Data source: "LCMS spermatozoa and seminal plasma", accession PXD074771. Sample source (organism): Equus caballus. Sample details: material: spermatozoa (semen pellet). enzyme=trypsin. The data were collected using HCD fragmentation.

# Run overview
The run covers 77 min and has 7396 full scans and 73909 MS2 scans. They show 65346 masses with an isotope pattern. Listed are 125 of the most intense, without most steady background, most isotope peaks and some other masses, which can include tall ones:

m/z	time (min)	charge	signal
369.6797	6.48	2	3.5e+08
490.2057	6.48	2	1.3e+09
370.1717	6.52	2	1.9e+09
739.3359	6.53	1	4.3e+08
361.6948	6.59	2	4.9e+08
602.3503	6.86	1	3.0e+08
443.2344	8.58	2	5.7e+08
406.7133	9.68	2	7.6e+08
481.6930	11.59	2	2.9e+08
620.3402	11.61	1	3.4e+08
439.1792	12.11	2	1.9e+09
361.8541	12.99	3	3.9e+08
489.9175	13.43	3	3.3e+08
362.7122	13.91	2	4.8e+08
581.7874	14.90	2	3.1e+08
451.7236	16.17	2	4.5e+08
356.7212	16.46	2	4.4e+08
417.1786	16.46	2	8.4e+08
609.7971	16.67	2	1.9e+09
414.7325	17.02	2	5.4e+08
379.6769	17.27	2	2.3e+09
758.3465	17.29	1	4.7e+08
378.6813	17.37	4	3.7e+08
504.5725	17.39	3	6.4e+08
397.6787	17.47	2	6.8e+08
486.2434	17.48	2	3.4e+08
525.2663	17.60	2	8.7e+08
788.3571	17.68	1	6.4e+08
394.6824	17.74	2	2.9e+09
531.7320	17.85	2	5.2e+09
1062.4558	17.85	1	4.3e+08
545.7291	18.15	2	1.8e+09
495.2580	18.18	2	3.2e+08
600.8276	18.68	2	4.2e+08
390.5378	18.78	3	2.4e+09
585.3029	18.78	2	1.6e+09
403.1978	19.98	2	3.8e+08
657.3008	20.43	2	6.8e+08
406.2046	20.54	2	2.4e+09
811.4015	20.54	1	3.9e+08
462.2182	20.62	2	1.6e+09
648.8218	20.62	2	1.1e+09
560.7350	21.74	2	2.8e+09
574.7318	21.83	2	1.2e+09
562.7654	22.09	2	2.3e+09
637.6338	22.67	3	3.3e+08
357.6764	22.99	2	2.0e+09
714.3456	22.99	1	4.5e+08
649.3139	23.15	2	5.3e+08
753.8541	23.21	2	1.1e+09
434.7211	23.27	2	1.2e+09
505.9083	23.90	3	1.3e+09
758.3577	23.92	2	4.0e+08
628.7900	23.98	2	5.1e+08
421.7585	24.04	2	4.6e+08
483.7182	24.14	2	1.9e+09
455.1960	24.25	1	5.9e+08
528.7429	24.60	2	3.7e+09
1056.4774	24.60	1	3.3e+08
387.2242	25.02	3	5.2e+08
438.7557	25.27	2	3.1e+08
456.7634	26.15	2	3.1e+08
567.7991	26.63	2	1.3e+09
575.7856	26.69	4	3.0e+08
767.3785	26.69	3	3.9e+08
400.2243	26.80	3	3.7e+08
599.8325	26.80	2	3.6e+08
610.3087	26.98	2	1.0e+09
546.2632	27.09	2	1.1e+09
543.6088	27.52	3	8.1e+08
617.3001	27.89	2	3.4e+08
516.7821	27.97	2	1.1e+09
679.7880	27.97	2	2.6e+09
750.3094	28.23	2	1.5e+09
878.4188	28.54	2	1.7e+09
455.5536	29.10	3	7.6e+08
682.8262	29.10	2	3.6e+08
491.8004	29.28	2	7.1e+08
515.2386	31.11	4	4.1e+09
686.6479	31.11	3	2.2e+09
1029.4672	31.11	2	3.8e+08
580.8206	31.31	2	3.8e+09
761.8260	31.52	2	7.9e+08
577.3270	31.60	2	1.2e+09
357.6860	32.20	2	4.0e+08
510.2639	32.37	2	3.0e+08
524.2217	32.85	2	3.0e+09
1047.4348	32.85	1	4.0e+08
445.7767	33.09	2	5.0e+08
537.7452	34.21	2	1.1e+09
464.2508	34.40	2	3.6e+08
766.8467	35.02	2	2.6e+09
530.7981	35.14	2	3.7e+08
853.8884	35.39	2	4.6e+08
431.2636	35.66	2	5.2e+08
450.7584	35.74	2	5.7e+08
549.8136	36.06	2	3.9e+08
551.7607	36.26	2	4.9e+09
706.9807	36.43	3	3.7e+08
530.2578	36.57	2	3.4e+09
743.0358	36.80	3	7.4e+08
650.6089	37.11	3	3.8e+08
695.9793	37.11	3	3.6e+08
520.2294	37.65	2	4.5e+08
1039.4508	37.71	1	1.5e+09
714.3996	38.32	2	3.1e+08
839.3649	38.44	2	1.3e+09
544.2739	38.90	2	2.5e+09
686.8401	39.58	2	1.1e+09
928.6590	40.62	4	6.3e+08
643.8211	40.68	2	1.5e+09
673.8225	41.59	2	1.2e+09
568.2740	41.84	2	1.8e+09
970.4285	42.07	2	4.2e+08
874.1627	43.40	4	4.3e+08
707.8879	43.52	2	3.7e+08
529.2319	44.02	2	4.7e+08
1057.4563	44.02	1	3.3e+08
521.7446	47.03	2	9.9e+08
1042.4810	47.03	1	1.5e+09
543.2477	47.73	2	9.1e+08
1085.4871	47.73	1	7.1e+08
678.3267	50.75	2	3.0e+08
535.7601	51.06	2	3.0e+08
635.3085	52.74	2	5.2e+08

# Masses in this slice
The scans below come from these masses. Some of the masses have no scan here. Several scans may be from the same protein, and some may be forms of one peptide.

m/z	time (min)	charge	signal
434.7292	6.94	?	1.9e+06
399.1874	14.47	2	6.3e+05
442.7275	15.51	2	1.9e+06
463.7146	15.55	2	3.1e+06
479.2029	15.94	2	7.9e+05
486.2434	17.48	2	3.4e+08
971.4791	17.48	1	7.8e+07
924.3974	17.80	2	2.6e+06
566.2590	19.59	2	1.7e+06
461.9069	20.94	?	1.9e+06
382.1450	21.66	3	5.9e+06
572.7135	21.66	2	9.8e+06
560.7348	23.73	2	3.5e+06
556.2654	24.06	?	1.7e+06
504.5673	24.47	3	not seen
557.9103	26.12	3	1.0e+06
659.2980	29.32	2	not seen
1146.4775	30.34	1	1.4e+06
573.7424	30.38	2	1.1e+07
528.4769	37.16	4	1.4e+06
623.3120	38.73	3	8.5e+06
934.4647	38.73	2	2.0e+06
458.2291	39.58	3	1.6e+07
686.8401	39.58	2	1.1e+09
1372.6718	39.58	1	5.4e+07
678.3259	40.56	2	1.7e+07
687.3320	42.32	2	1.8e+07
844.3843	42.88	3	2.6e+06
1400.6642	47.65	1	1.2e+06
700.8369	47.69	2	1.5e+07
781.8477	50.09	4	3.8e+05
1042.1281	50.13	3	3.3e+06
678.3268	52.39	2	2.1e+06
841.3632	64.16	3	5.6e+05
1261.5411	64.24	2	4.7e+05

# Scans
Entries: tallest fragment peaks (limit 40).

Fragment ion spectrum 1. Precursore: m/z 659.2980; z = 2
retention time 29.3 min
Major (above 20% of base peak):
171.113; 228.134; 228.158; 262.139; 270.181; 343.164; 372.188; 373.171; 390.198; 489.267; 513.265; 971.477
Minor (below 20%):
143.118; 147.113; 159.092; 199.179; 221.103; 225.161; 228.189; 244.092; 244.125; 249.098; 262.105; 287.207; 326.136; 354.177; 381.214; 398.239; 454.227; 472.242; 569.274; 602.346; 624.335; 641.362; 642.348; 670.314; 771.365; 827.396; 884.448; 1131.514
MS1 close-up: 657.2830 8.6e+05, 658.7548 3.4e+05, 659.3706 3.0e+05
Matches:
  WC(+57.02)SLTTSYSGR [90%]
Annotation: 569.274 y5, 670.314 y6, 771.365 y7, 884.448 y8, 971.477 y9, 1131.514 y10, 159.092 imm W

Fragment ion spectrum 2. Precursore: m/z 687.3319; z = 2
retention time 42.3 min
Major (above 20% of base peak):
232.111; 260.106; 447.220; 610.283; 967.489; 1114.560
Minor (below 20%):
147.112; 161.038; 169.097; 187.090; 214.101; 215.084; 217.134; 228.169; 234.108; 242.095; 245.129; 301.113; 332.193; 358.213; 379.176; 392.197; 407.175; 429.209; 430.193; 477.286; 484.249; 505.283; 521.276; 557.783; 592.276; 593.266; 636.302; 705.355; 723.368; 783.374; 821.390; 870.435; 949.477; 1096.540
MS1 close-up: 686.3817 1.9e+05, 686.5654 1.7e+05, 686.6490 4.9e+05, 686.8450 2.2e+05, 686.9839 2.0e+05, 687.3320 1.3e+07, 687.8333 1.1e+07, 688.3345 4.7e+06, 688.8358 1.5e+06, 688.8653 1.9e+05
Matches:
  C(+57.02)VFPFIYN(+0.98)GQK [99%]
Annotation: 147.112 y1, 332.193 y3, 447.220 y4, 610.283 y5, 723.368 y6, 870.435 y7, 967.489 y8, 484.249 y8^2, 1114.560 y9, 557.783 y9^2, 260.106 b2, 407.175 b3, 429.209 y4-18, 430.193 y4-17, 242.095 b2-18, 232.111 a2, 379.176 a3, 217.134 internal-FP-28, 245.129 internal-FP, 301.113 internal-N(+0.98)GQ, 358.213 internal-PFI, 392.197 internal-FPF, 505.283 internal-FPFI, 521.276 internal-PFIY, 636.302 internal-PFIYN(+0.98)

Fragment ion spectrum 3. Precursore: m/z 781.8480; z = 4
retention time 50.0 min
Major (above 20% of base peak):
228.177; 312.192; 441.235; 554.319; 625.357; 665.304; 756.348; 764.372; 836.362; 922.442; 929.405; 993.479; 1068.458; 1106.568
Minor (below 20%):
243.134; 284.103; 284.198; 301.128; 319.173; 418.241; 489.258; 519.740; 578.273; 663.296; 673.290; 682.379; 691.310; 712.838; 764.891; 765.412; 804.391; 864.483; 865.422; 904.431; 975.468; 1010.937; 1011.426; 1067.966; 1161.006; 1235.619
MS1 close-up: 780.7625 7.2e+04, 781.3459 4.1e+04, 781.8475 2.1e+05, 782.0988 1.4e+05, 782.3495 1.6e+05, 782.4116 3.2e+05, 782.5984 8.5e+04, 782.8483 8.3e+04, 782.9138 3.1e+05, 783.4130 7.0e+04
Matches:
  C(+57.02)TTAGSLLWNYWC(+57.02)SVTADYDRDGAWR [90%]
Annotation: 489.258 y4, 519.740 y8^2, 663.296 y11^2, 712.838 y12^2, 756.348 y13^2, 836.362 y14^2, 929.405 y15^2, 1010.937 y16^2, 1067.966 y17^2, 1161.006 y18^2, 691.310 b7, 804.391 b8, 673.290 b7-18

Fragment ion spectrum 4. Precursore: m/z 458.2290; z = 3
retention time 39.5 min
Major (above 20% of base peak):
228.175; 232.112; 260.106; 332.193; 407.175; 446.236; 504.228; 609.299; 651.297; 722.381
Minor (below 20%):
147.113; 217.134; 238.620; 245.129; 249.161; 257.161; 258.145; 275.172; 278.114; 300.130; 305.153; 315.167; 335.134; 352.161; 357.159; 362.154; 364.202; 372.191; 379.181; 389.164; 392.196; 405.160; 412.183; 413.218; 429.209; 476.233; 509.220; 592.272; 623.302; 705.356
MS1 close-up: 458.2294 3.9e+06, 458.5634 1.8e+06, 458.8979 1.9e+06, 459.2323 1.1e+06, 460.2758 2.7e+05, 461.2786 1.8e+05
Relative to scan 2, this peptide measures about 0.98 Da lighter. Recurring here: that scan's b2, b3, y1 and y3. Moved by the same mass: that scan's y4 to 446.236, y5 to 609.299, y6 to 722.381.
Matches:
  C(+57.02)VFPFIYNGQK [99%]
Annotation: 147.113 y1, 275.172 y2, 332.193 y3, 446.236 y4, 609.299 y5, 305.153 y5^2, 722.381 y6, 260.106 b2, 407.175 b3, 504.228 b4, 651.297 b5, 257.161 y2-18, 258.145 y2-17, 315.167 y3-17, 429.209 y4-17, 592.272 y5-17, 705.356 y6-17, 389.164 b3-18, 232.112 a2, 379.181 a3, 476.233 a4, 623.302 a5, 217.134 internal-FP-28, 245.129 internal-FP, 278.114 internal-YN, 300.130 internal-NGQ, 335.134 internal-YNG, 392.196 internal-FPF

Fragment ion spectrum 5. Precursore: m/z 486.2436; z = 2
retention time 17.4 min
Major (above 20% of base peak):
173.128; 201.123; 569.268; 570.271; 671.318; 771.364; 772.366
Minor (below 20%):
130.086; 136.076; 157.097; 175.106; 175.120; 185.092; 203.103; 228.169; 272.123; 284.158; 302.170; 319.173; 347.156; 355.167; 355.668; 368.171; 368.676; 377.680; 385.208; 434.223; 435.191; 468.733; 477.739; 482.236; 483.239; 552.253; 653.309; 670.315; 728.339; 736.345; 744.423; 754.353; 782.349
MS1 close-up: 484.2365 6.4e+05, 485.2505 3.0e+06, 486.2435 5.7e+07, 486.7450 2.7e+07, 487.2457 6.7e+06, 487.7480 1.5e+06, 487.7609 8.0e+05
Compared with scan 1, the neutral mass is about 346.11 Da lighter. The peaks in common include that scan's y5, y6 and y7.
Matches:
  SLTTSYSGR [99%]
Annotation: 175.120 y1, 319.173 y3, 482.236 y4, 569.268 y5, 670.315 y6, 771.364 y7, 201.123 b2, 302.170 b3, 653.309 b6, 284.158 b3-18, 385.208 b4-18, 173.128 a2, 175.106 internal-TT-28, 185.092 internal-TT-18, 203.103 internal-TT, 136.076 imm Y

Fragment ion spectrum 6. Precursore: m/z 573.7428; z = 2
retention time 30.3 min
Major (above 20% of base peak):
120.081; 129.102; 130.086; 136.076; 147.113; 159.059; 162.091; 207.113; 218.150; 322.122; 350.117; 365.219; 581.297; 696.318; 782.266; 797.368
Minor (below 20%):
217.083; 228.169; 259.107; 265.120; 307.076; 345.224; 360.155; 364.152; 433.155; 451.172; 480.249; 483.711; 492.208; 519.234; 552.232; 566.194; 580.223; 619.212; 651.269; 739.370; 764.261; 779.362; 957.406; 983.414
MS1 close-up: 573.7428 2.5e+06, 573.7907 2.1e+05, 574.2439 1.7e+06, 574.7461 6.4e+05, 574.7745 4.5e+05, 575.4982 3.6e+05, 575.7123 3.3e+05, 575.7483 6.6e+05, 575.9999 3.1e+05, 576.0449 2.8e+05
Matches:
  (+26.02)-YC(+57.02)TDTDFAK [90%]
Annotation: 147.113 y1, 218.150 y2, 365.219 y3, 480.249 y4, 581.297 y5, 696.318 y6, 797.368 y7, 957.406 y8, 350.117 b2, 566.194 b4, 782.266 b6, 129.102 y1-18, 130.086 y1-17, 779.362 y7-18, 433.155 b3-18, 764.261 b6-18, 162.091 a1, 322.122 a2, 217.083 internal-TD, 364.152 internal-TDF, 120.081 imm F, 136.076 imm Y

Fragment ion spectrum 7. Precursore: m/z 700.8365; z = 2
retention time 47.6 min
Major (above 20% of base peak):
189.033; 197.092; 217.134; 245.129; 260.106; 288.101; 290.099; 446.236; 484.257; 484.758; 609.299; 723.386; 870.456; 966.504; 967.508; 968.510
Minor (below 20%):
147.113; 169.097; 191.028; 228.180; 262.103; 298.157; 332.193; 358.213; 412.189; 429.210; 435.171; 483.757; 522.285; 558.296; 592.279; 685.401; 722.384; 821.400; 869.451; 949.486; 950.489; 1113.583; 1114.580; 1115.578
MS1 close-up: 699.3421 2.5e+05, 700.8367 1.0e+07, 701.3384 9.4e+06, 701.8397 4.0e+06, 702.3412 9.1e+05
Compared with scan 4, this peptide measures about 27.99 Da heavier. Recurring here: scan 4's y1, y3, y4, y5 and y6. Shifted by that mass: scan 4's b2 to 288.101, b3 to 435.171.
Matches:
  (+27.99)-C(+57.02)VFPFIYNGQK [90%]
Annotation: 147.113 y1, 332.193 y3, 446.236 y4, 609.299 y5, 722.384 y6, 869.451 y7, 966.504 y8, 483.757 y8^2, 1113.583 y9, 189.033 b1, 288.101 b2, 435.171 b3, 429.210 y4-17, 592.279 y5-17, 949.486 y8-17, 260.106 a2, 358.213 internal-PFI

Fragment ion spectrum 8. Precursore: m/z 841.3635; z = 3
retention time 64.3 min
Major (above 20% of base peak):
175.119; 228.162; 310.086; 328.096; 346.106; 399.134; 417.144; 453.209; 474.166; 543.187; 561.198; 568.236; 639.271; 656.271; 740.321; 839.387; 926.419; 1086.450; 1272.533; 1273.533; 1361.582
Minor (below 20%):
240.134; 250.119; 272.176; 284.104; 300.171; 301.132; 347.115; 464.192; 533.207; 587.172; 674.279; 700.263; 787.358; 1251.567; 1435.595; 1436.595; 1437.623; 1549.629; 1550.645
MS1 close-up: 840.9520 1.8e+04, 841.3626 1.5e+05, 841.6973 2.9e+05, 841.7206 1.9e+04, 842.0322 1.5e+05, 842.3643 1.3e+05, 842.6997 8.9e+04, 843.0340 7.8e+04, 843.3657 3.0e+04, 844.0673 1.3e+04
Matches:
  C(+39.99)TTAGSLLWNYWC(+57.02)SVTADYDR [70%]
Annotation: 175.119 y1, 453.209 y3, 568.236 y4, 639.271 y5, 740.321 y6, 839.387 y7, 926.419 y8, 1086.450 y9, 1272.533 y10, 1435.595 y11, 1549.629 y12, 346.106 b3, 417.144 b4, 474.166 b5, 561.198 b6, 674.279 b7, 787.358 b8, 328.096 b3-18, 399.134 b4-18, 543.187 b6-18, 656.271 b7-18, 272.176 internal-LW-28, 300.171 internal-LW, 301.132 internal-WN, 347.115 internal-WC(+57.02), 464.192 internal-WNY, 1273.533 y10 iso1, 1436.595 y11 iso1, 1550.645 y12 iso1

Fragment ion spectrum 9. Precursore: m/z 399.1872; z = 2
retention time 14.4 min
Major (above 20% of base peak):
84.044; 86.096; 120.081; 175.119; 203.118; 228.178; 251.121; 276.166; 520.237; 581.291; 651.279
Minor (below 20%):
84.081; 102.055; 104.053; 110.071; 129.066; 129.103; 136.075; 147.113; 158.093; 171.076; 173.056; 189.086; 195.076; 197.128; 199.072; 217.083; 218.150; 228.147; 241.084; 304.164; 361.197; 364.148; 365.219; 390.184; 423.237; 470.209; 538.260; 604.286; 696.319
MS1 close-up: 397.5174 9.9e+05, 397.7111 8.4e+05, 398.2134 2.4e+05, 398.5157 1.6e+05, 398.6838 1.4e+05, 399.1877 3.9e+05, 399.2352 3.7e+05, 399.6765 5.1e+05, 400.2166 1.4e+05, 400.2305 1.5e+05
Relative to scan 6, the neutral mass is about 349.11 Da lighter. The peaks in common include that scan's y1, y2, y3, y5 and y6. Moved by the same mass: scan 6's b4 to 217.083 (b2 here).
Matches:
  TDTDFAK [85%]
Annotation: 147.113 y1, 218.150 y2, 365.219 y3, 581.291 y5, 696.319 y6, 217.083 b2, 129.103 y1-18, 199.072 b2-18, 189.086 a2, 390.184 parent-18^2, 364.148 internal-TDF, 84.081 imm K-17, 120.081 imm F

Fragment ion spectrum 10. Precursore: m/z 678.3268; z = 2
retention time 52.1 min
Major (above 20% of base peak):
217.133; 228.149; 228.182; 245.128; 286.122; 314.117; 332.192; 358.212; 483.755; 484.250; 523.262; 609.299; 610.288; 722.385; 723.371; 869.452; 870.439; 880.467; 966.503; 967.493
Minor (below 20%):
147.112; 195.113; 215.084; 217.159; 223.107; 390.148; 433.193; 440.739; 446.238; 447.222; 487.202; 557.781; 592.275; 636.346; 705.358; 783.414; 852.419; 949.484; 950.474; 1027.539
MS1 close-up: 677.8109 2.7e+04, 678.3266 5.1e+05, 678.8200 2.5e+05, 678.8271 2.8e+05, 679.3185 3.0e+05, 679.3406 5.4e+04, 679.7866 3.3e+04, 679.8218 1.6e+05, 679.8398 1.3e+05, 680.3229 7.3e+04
Against scan 4, this peptide measures about 17.03 Da lighter. Shared peaks include scan 4's y1, y3, y4, y5 and y6. Moved by the same mass: that scan's b3 to 390.148, b4 to 487.202.
Matches:
  C(+39.99)VFPFIYNGQK [70%]
Annotation: 147.112 y1, 332.192 y3, 446.238 y4, 609.299 y5, 722.385 y6, 869.452 y7, 966.503 y8, 483.755 y8^2, 390.148 b3, 487.202 b4, 592.275 y5-17, 705.358 y6-17, 852.419 y7-17, 949.484 y8-17, 215.084 a2, 358.212 internal-PFI

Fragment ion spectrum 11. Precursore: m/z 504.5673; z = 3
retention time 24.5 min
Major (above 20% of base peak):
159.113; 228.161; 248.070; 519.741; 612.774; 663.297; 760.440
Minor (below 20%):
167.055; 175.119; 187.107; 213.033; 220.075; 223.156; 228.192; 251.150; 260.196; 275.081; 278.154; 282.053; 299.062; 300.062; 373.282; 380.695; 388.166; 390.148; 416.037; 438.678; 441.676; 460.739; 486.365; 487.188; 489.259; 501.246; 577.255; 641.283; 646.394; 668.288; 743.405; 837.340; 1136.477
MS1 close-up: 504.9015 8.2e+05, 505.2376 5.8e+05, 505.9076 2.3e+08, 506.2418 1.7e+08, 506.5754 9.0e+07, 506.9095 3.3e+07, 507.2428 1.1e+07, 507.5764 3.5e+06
Relative to scan 3, this peptide measures about 1612.68 Da lighter. The peaks in common include scan 3's y4, y8^2 and y11^2.
Matches:
  SVTADYDRDGAWR [99%]
Annotation: 175.119 y1, 489.259 y4, 380.695 y6^2, 519.741 y8^2, 577.255 y9^2, 612.774 y10^2, 663.297 y11^2, 187.107 b2, 1136.477 y9-17, 159.113 a2

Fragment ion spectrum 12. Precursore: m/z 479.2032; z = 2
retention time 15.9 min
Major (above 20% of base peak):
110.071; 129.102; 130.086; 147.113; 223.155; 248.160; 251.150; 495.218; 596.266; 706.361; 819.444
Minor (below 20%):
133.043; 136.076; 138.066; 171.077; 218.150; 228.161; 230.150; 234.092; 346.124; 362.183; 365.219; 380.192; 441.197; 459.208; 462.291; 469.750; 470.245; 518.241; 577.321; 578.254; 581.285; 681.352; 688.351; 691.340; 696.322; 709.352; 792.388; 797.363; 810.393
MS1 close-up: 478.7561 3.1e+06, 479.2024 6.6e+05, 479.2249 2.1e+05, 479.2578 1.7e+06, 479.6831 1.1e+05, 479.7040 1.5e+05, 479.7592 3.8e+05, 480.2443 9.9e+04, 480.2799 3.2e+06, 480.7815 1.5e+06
Against scan 9, this peptide measures about 160.03 Da heavier. Recurring here: that scan's y1, y2, y3, y5 and y6.
Matches:
  C(+57.02)TDTDFAK [99%]
Annotation: 147.113 y1, 218.150 y2, 365.219 y3, 581.285 y5, 696.322 y6, 797.363 y7, 129.102 y1-18, 130.086 y1-17, 133.043 a1, 234.092 a2

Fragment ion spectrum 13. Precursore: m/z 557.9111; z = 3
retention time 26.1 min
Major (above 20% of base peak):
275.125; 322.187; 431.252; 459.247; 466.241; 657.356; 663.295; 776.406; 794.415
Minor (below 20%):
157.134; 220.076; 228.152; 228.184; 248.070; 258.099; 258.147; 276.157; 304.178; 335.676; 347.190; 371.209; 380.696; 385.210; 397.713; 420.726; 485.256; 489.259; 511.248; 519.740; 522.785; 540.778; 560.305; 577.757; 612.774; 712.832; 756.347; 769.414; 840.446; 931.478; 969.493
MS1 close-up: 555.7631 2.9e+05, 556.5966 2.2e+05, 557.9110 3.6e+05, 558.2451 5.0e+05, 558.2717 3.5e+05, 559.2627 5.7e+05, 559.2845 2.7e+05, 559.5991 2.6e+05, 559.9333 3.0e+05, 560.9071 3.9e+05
Compared with scan 11, the neutral mass is about 160.03 Da heavier. The peaks in common include that scan's y4, y6^2, y8^2, y10^2 and y11^2.
Matches:
  C(+57.02)SVTADYDRDGAWR [99%]
Annotation: 489.259 y4, 380.696 y6^2, 519.740 y8^2, 612.774 y10^2, 663.295 y11^2, 712.832 y12^2, 756.347 y13^2, 248.070 b2, 220.076 a2

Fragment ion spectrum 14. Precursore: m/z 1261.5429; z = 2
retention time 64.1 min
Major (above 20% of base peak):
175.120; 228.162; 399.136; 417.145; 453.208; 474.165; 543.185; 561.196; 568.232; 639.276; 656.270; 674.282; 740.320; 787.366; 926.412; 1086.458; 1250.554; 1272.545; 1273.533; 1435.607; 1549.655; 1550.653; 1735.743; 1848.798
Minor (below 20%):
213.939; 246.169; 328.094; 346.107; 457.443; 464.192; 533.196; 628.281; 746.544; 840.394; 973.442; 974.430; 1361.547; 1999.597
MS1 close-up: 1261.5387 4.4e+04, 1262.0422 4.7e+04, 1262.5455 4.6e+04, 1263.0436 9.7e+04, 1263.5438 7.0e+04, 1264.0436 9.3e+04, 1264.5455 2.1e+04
Matches:
  C(+39.99)TTAGSLLWNYWC(+57.02)SVTADYDR [70%]
Annotation: 175.120 y1, 453.208 y3, 568.232 y4, 639.276 y5, 740.320 y6, 926.412 y8, 1086.458 y9, 1272.545 y10, 1435.607 y11, 1549.655 y12, 1735.743 y13, 1848.798 y14, 346.107 b3, 417.145 b4, 474.165 b5, 561.196 b6, 674.282 b7, 787.366 b8, 973.442 b9, 1250.554 b11, 328.094 b3-18, 399.136 b4-18, 543.185 b6-18, 656.270 b7-18, 464.192 internal-WNY, 1550.653 y12 iso1

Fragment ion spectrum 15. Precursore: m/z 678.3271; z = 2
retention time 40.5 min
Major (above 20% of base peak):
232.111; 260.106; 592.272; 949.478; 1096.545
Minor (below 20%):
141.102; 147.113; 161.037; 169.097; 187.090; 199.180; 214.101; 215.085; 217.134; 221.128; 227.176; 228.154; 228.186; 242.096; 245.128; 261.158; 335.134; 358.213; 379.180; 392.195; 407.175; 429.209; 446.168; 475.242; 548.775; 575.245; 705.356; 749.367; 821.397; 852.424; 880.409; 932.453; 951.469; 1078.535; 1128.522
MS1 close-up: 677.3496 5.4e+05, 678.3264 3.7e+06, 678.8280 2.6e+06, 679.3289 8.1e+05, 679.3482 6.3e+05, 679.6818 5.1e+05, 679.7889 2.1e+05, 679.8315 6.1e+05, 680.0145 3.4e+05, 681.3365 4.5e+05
Against scan 4, the neutral mass is about 17.03 Da lighter. The peaks in common include that scan's b2, b3 and y1. Moved by the same mass: scan 4's y4 to 429.209, y5 to 592.272, y6 to 705.356.
Matches:
  C(+57.02)VFPFIYN(-17.03)GQK [50%]
  C(+57.02)VFPFIYNGQ(-17.03)K [20%]
Positional isomers that this scan does not fully resolve.
Annotation (first sequence): 147.113 y1, 429.209 y4, 592.272 y5, 705.356 y6, 852.424 y7, 949.478 y8, 475.242 y8^2, 1096.545 y9, 548.775 y9^2, 260.106 b2, 407.175 b3, 575.245 y5-17, 932.453 y8-17, 242.096 b2-18, 232.111 a2, 379.180 a3, 217.134 internal-FP-28, 245.128 internal-FP, 261.158 internal-FI, 358.213 internal-PFI, 392.195 internal-FPF, 446.168 internal-YN(-17.03)GQ

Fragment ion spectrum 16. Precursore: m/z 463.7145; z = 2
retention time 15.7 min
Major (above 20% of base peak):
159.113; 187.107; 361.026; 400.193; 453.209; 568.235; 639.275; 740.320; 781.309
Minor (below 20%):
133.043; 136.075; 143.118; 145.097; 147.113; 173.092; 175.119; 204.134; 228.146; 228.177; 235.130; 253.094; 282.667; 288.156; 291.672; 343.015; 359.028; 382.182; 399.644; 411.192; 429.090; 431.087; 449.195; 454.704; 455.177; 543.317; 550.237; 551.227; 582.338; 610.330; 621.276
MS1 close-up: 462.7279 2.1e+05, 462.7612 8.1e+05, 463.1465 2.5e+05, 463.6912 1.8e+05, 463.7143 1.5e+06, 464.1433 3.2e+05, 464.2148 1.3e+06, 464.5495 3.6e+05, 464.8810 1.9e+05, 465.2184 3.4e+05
Matches:
  SVTADYDR [99%]
Annotation: 175.119 y1, 453.209 y3, 568.235 y4, 639.275 y5, 740.320 y6, 187.107 b2, 288.156 b3, 411.192 y7-18^2, 159.113 a2, 454.704 parent-18^2, 145.097 internal-TA-28, 173.092 internal-TA, 136.075 imm Y

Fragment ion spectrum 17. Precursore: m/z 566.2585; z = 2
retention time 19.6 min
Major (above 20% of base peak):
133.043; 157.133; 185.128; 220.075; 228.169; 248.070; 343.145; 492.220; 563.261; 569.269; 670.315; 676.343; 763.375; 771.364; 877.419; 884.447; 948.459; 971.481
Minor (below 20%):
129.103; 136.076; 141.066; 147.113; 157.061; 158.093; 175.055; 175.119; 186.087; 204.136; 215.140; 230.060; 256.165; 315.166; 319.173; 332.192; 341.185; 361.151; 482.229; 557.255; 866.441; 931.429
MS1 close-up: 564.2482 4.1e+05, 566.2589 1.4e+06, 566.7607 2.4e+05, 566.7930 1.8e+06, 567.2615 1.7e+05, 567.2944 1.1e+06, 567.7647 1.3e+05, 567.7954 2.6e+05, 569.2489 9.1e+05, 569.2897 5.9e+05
Compared with scan 5, the neutral mass is about 160.03 Da heavier. Recurring here: that scan's y1, y3, y5, y6 and y7. Shifted by that mass: scan 5's b2 to 361.151 (b3 here).
Matches:
  C(+57.02)SLTTSYSGR [99%]
Annotation: 175.119 y1, 319.173 y3, 569.269 y5, 670.315 y6, 771.364 y7, 884.447 y8, 971.481 y9, 248.070 b2, 361.151 b3, 158.093 y1-17, 866.441 y8-18, 230.060 b2-18, 343.145 b3-18, 133.043 a1, 220.075 a2, 557.255 parent-18^2, 215.140 internal-LT, 136.076 imm Y

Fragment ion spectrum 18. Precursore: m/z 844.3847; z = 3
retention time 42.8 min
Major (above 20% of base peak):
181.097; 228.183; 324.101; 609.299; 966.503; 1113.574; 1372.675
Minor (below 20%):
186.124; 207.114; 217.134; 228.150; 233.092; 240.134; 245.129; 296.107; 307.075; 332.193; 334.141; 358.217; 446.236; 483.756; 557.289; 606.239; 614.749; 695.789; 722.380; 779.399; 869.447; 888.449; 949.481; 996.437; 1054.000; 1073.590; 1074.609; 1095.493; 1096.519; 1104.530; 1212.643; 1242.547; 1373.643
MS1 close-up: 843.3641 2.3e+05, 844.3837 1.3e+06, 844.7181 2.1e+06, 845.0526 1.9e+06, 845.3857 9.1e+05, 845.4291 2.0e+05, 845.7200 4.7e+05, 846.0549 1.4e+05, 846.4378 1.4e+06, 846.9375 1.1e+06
Relative to scan 4, this peptide measures about 1158.47 Da heavier. Recurring here: scan 4's y3, y4, y5 and y6.
Matches:
  YC(+57.02)TDTDFAK(+57.02)C(+57.02)VFPFIYNGQK [90%]
Annotation: 332.193 y3, 446.236 y4, 609.299 y5, 722.380 y6, 869.447 y7, 966.503 y8, 483.756 y8^2, 1113.574 y9, 557.289 y9^2, 1212.643 y10, 1372.675 y11, 779.399 y12^2, 888.449 y14^2, 1054.000 y17^2, 1104.530 y18^2, 324.101 b2, 949.481 y8-17, 296.107 a2, 217.134 internal-FP-28, 245.129 internal-FP, 334.141 internal-DFA

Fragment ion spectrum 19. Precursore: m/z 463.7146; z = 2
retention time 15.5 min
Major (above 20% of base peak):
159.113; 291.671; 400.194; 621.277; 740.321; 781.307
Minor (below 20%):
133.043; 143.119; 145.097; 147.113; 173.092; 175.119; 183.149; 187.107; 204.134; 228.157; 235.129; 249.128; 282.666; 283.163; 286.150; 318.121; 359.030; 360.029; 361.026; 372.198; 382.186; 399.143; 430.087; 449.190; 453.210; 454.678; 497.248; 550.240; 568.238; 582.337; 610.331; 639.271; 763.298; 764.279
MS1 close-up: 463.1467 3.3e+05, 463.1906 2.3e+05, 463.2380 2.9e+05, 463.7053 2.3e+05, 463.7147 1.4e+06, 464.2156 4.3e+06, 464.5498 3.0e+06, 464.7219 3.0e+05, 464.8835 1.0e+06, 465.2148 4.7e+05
Same precursor as scan 16 and at about the same time. Shared peaks include scan 16's b2, y1, y3, y4, y5 and y6.
Matches:
  SVTADYDR [99%]
Annotation: 175.119 y1, 453.210 y3, 568.238 y4, 639.271 y5, 740.321 y6, 187.107 b2, 159.113 a2

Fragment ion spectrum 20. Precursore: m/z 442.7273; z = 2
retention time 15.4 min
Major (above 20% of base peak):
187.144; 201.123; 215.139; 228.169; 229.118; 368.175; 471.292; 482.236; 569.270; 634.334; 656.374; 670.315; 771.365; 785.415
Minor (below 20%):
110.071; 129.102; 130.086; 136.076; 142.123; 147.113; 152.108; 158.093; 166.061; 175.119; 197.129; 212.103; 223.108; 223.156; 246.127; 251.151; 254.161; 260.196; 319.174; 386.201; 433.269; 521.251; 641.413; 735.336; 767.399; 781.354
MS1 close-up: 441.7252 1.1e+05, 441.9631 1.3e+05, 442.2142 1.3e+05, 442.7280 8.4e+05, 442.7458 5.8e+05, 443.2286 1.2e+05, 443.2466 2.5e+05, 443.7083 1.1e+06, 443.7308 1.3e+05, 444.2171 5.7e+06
Against scan 5, this peptide measures about 87.03 Da lighter. Shared peaks include scan 5's y1, y3, y4, y5, y6 and y7. Moved by the same mass: scan 5's b3 to 215.139 (b2 here).
Matches:
  LTTSYSGR [99%]
Annotation: 175.119 y1, 319.174 y3, 482.236 y4, 569.270 y5, 670.315 y6, 771.365 y7, 215.139 b2, 158.093 y1-17, 197.129 b2-18, 187.144 a2, 136.076 imm Y

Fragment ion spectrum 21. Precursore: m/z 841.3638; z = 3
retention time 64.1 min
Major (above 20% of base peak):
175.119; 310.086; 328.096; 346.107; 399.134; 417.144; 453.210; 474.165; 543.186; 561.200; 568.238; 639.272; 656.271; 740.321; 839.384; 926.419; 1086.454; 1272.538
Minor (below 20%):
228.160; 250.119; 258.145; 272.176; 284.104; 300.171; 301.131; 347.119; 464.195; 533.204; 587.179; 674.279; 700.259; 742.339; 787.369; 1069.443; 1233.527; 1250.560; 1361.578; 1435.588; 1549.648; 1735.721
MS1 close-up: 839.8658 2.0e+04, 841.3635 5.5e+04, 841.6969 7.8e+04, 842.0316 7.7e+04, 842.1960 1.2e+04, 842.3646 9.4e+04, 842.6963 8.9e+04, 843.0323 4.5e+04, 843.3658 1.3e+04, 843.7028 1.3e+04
Relative to scan 19, the neutral mass is about 1595.65 Da heavier. Shared peaks include scan 19's y1, y3, y4, y5 and y6.
Matches:
  C(+39.99)TTAGSLLWNYWC(+57.02)SVTADYDR [70%]
Annotation: 175.119 y1, 453.210 y3, 568.238 y4, 639.272 y5, 740.321 y6, 839.384 y7, 926.419 y8, 1086.454 y9, 1272.538 y10, 1435.588 y11, 1549.648 y12, 1735.721 y13, 346.107 b3, 417.144 b4, 474.165 b5, 561.200 b6, 674.279 b7, 787.369 b8, 1250.560 b11, 1069.443 y9-17, 328.096 b3-18, 399.134 b4-18, 543.186 b6-18, 656.271 b7-18, 1233.527 b11-17, 533.204 a6, 258.145 internal-GSL, 272.176 internal-LW-28, 300.171 internal-LW, 301.131 internal-WN, 347.119 internal-WC(+57.02), 464.195 internal-WNY

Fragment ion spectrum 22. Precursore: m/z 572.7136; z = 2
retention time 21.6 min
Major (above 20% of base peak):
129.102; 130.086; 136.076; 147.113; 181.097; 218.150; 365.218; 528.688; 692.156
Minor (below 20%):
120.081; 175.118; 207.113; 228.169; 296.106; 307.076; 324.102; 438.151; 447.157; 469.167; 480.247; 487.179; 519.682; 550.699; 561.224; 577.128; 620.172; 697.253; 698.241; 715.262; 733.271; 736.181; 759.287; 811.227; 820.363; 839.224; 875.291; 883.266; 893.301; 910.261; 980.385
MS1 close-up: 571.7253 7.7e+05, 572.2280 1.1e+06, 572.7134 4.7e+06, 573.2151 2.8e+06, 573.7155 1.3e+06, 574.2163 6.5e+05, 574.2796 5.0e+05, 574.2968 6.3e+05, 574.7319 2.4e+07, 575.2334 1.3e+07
Compared with scan 6, the neutral mass is about 2.06 Da lighter. The peaks in common include scan 6's y1, y2 and y3.
Matches:
  YC(+57.02)TDTDFAK + an aluminium ion in place of three protons (+23.958 Da) (site open) [90%]
Annotation: 147.113 y1, 218.150 y2, 365.218 y3, 324.102 b2, 129.102 y1-18, 130.086 y1-17, 487.179 y4-17, 296.106 a2, 120.081 imm F, 136.076 imm Y

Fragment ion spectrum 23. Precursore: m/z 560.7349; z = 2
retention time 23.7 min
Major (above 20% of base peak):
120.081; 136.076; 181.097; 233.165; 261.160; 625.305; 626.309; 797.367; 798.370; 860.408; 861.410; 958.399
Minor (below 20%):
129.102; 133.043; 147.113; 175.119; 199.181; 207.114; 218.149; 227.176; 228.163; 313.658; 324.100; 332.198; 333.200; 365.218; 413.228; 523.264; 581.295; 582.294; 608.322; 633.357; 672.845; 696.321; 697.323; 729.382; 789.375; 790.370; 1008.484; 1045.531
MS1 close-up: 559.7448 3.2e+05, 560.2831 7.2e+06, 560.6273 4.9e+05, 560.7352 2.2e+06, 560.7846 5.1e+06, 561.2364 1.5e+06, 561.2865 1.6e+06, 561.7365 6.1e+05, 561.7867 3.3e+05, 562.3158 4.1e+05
Compared with scan 22, this peptide measures about 23.96 Da lighter. Recurring here: scan 22's b2, y1, y2 and y3.
Matches:
  YC(+57.02)TDTDFAK [99%]
Annotation: 147.113 y1, 218.149 y2, 365.218 y3, 581.295 y5, 696.321 y6, 797.367 y7, 324.100 b2, 129.102 y1-18, 120.081 imm F, 133.043 imm C(cam), 136.076 imm Y

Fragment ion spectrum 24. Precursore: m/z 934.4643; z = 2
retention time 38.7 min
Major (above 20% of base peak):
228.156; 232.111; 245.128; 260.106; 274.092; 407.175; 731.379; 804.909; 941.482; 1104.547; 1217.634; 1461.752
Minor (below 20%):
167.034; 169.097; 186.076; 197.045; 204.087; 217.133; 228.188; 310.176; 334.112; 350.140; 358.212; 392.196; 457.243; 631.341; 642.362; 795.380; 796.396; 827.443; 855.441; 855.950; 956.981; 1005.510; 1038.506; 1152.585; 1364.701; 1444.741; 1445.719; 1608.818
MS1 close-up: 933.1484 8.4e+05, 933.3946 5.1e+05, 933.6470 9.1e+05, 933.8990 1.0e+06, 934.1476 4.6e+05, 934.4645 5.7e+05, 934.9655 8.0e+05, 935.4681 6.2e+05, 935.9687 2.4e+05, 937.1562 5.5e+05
Relative to scan 4, the neutral mass is about 495.25 Da heavier. Shared peaks include that scan's b2 and b3. Moved by the same mass: that scan's y1 to 642.362 (y4 here), y3 to 827.443 (y6 here), y4 to 941.482 (y7 here), y5 to 1104.547 (y8 here), y6 to 1217.634 (y9 here).
Matches:
  C(+57.02)VFPFIYNGQK(+57.02)FYK [90%]
Annotation: 310.176 y2, 457.243 y3, 642.362 y4, 827.443 y6, 941.482 y7, 1104.547 y8, 1217.634 y9, 1364.701 y10, 1461.752 y11, 731.379 y11^2, 1608.818 y12, 804.909 y12^2, 260.106 b2, 407.175 b3, 796.396 y12-17^2, 232.111 a2, 217.133 internal-FP-28, 245.128 internal-FP, 358.212 internal-PFI, 392.196 internal-FPF

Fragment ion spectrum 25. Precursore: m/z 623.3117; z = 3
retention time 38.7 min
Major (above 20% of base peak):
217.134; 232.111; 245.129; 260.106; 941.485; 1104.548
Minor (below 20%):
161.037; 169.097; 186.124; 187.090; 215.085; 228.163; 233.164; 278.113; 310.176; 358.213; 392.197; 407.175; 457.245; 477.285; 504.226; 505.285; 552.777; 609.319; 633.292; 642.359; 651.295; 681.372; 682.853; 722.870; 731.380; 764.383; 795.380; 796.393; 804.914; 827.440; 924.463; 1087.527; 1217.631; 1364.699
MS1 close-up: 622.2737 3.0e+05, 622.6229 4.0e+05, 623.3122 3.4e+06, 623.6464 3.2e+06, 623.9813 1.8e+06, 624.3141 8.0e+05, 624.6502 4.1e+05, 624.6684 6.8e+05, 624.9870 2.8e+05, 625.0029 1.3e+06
Same neutral mass as scan 24, at another charge and at about the same time. Recurring here: that scan's y4, y6, y7, y8, y9, y10, y11^2 and y12^2.
Matches:
  C(+57.02)VFPFIYNGQK(+57.02)FYK [90%]
Annotation: 310.176 y2, 457.245 y3, 642.359 y4, 827.440 y6, 941.485 y7, 1104.548 y8, 552.777 y8^2, 1217.631 y9, 609.319 y9^2, 1364.699 y10, 682.853 y10^2, 731.380 y11^2, 804.914 y12^2, 260.106 b2, 407.175 b3, 504.226 b4, 651.295 b5, 764.383 b6, 924.463 y7-17, 1087.527 y8-17, 722.870 y11-17^2, 796.393 y12-17^2, 232.111 a2, 217.134 internal-FP-28, 245.129 internal-FP, 278.113 internal-YN, 358.213 internal-PFI, 392.197 internal-FPF, 505.285 internal-FPFI

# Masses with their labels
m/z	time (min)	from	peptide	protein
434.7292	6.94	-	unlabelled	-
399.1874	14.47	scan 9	TDTDFAK	Fibronectin type-II domain-containing protein (A0A3Q2I063)
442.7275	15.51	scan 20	LTTSYSGR	Fibronectin type-II domain-containing protein (A0A3Q2I063)
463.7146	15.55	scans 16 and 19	SVTADYDR	Fibronectin type-II domain-containing protein (A0A3Q2I063)
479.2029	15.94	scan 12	C(+57.02)TDTDFAK	Fibronectin type-II domain-containing protein (A0A3Q2I063)
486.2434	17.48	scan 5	SLTTSYSGR	Fibronectin type-II domain-containing protein (A0A3Q2I063)
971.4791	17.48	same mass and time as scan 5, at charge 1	SLTTSYSGR	Fibronectin type-II domain-containing protein (A0A3Q2I063)
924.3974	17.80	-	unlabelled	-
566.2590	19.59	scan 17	C(+57.02)SLTTSYSGR	Fibronectin type-II domain-containing protein (A0A3Q2I063)
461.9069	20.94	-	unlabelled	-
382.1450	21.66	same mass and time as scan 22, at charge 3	YC(+57.02)TDTDFAK + an aluminium ion in place of three protons (+23.958 Da) (site open)	Fibronectin type-II domain-containing protein (A0A3Q2I063)
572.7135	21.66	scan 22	YC(+57.02)TDTDFAK + an aluminium ion in place of three protons (+23.958 Da) (site open)	Fibronectin type-II domain-containing protein (A0A3Q2I063)
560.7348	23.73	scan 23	YC(+57.02)TDTDFAK	Fibronectin type-II domain-containing protein (A0A3Q2I063)
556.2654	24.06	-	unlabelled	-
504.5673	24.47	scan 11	SVTADYDRDGAWR	Fibronectin type-II domain-containing protein (A0A3Q2I063)
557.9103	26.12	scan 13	C(+57.02)SVTADYDRDGAWR	Fibronectin type-II domain-containing protein (A0A3Q2I063)
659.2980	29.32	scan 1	WC(+57.02)SLTTSYSGR	Fibronectin type-II domain-containing protein (A0A3Q2I063)
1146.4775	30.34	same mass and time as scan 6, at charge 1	(+26.02)-YC(+57.02)TDTDFAK	Fibronectin type-II domain-containing protein (A0A3Q2I063)
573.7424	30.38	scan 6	(+26.02)-YC(+57.02)TDTDFAK	Fibronectin type-II domain-containing protein (A0A3Q2I063)
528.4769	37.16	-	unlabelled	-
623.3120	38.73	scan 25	C(+57.02)VFPFIYNGQK(+57.02)FYK	Fibronectin type-II domain-containing protein (A0A3Q2I063)
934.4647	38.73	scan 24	C(+57.02)VFPFIYNGQK(+57.02)FYK	Fibronectin type-II domain-containing protein (A0A3Q2I063)
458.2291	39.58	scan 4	C(+57.02)VFPFIYNGQK	Fibronectin type-II domain-containing protein (A0A3Q2I063)
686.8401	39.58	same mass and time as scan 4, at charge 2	C(+57.02)VFPFIYNGQK	Fibronectin type-II domain-containing protein (A0A3Q2I063)
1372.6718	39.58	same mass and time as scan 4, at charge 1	C(+57.02)VFPFIYNGQK	Fibronectin type-II domain-containing protein (A0A3Q2I063)
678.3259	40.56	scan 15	C(+57.02)VFPFIYN(-17.03)GQK (uncertain)	Fibronectin type-II domain-containing protein (A0A3Q2I063), if the peptide is right
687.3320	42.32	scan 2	C(+57.02)VFPFIYN(+0.98)GQK	Fibronectin type-II domain-containing protein (A0A3Q2I063)
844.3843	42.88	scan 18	YC(+57.02)TDTDFAK(+57.02)C(+57.02)VFPFIYNGQK	Fibronectin type-II domain-containing protein (A0A3Q2I063)
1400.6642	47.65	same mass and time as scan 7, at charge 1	(+27.99)-C(+57.02)VFPFIYNGQK	Fibronectin type-II domain-containing protein (A0A3Q2I063)
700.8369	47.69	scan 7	(+27.99)-C(+57.02)VFPFIYNGQK	Fibronectin type-II domain-containing protein (A0A3Q2I063)
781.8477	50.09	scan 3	C(+57.02)TTAGSLLWNYWC(+57.02)SVTADYDRDGAWR	Fibronectin type-II domain-containing protein (A0A3Q2I063)
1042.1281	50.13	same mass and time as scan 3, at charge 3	C(+57.02)TTAGSLLWNYWC(+57.02)SVTADYDRDGAWR	Fibronectin type-II domain-containing protein (A0A3Q2I063)
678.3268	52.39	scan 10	C(+39.99)VFPFIYNGQK (uncertain)	Fibronectin type-II domain-containing protein (A0A3Q2I063), if the peptide is right
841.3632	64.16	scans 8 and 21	C(+39.99)TTAGSLLWNYWC(+57.02)SVTADYDR (uncertain)	Fibronectin type-II domain-containing protein (A0A3Q2I063), if the peptide is right
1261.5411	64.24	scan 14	C(+39.99)TTAGSLLWNYWC(+57.02)SVTADYDR (uncertain)	Fibronectin type-II domain-containing protein (A0A3Q2I063), if the peptide is right

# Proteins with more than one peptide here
- Scans 1, 2, 3, 4, 5, 6, 7, 9, 11, 12, 13, 16, 17, 18, 19, 20, 22, 23, 24 and 25: 14 peptides of Fibronectin type-II domain-containing protein (A0A3Q2I063). These scans cover residues 79-89 and 92-140 of its 142 residues. Scans 8, 10, 14, 15 and 21 may belong here too.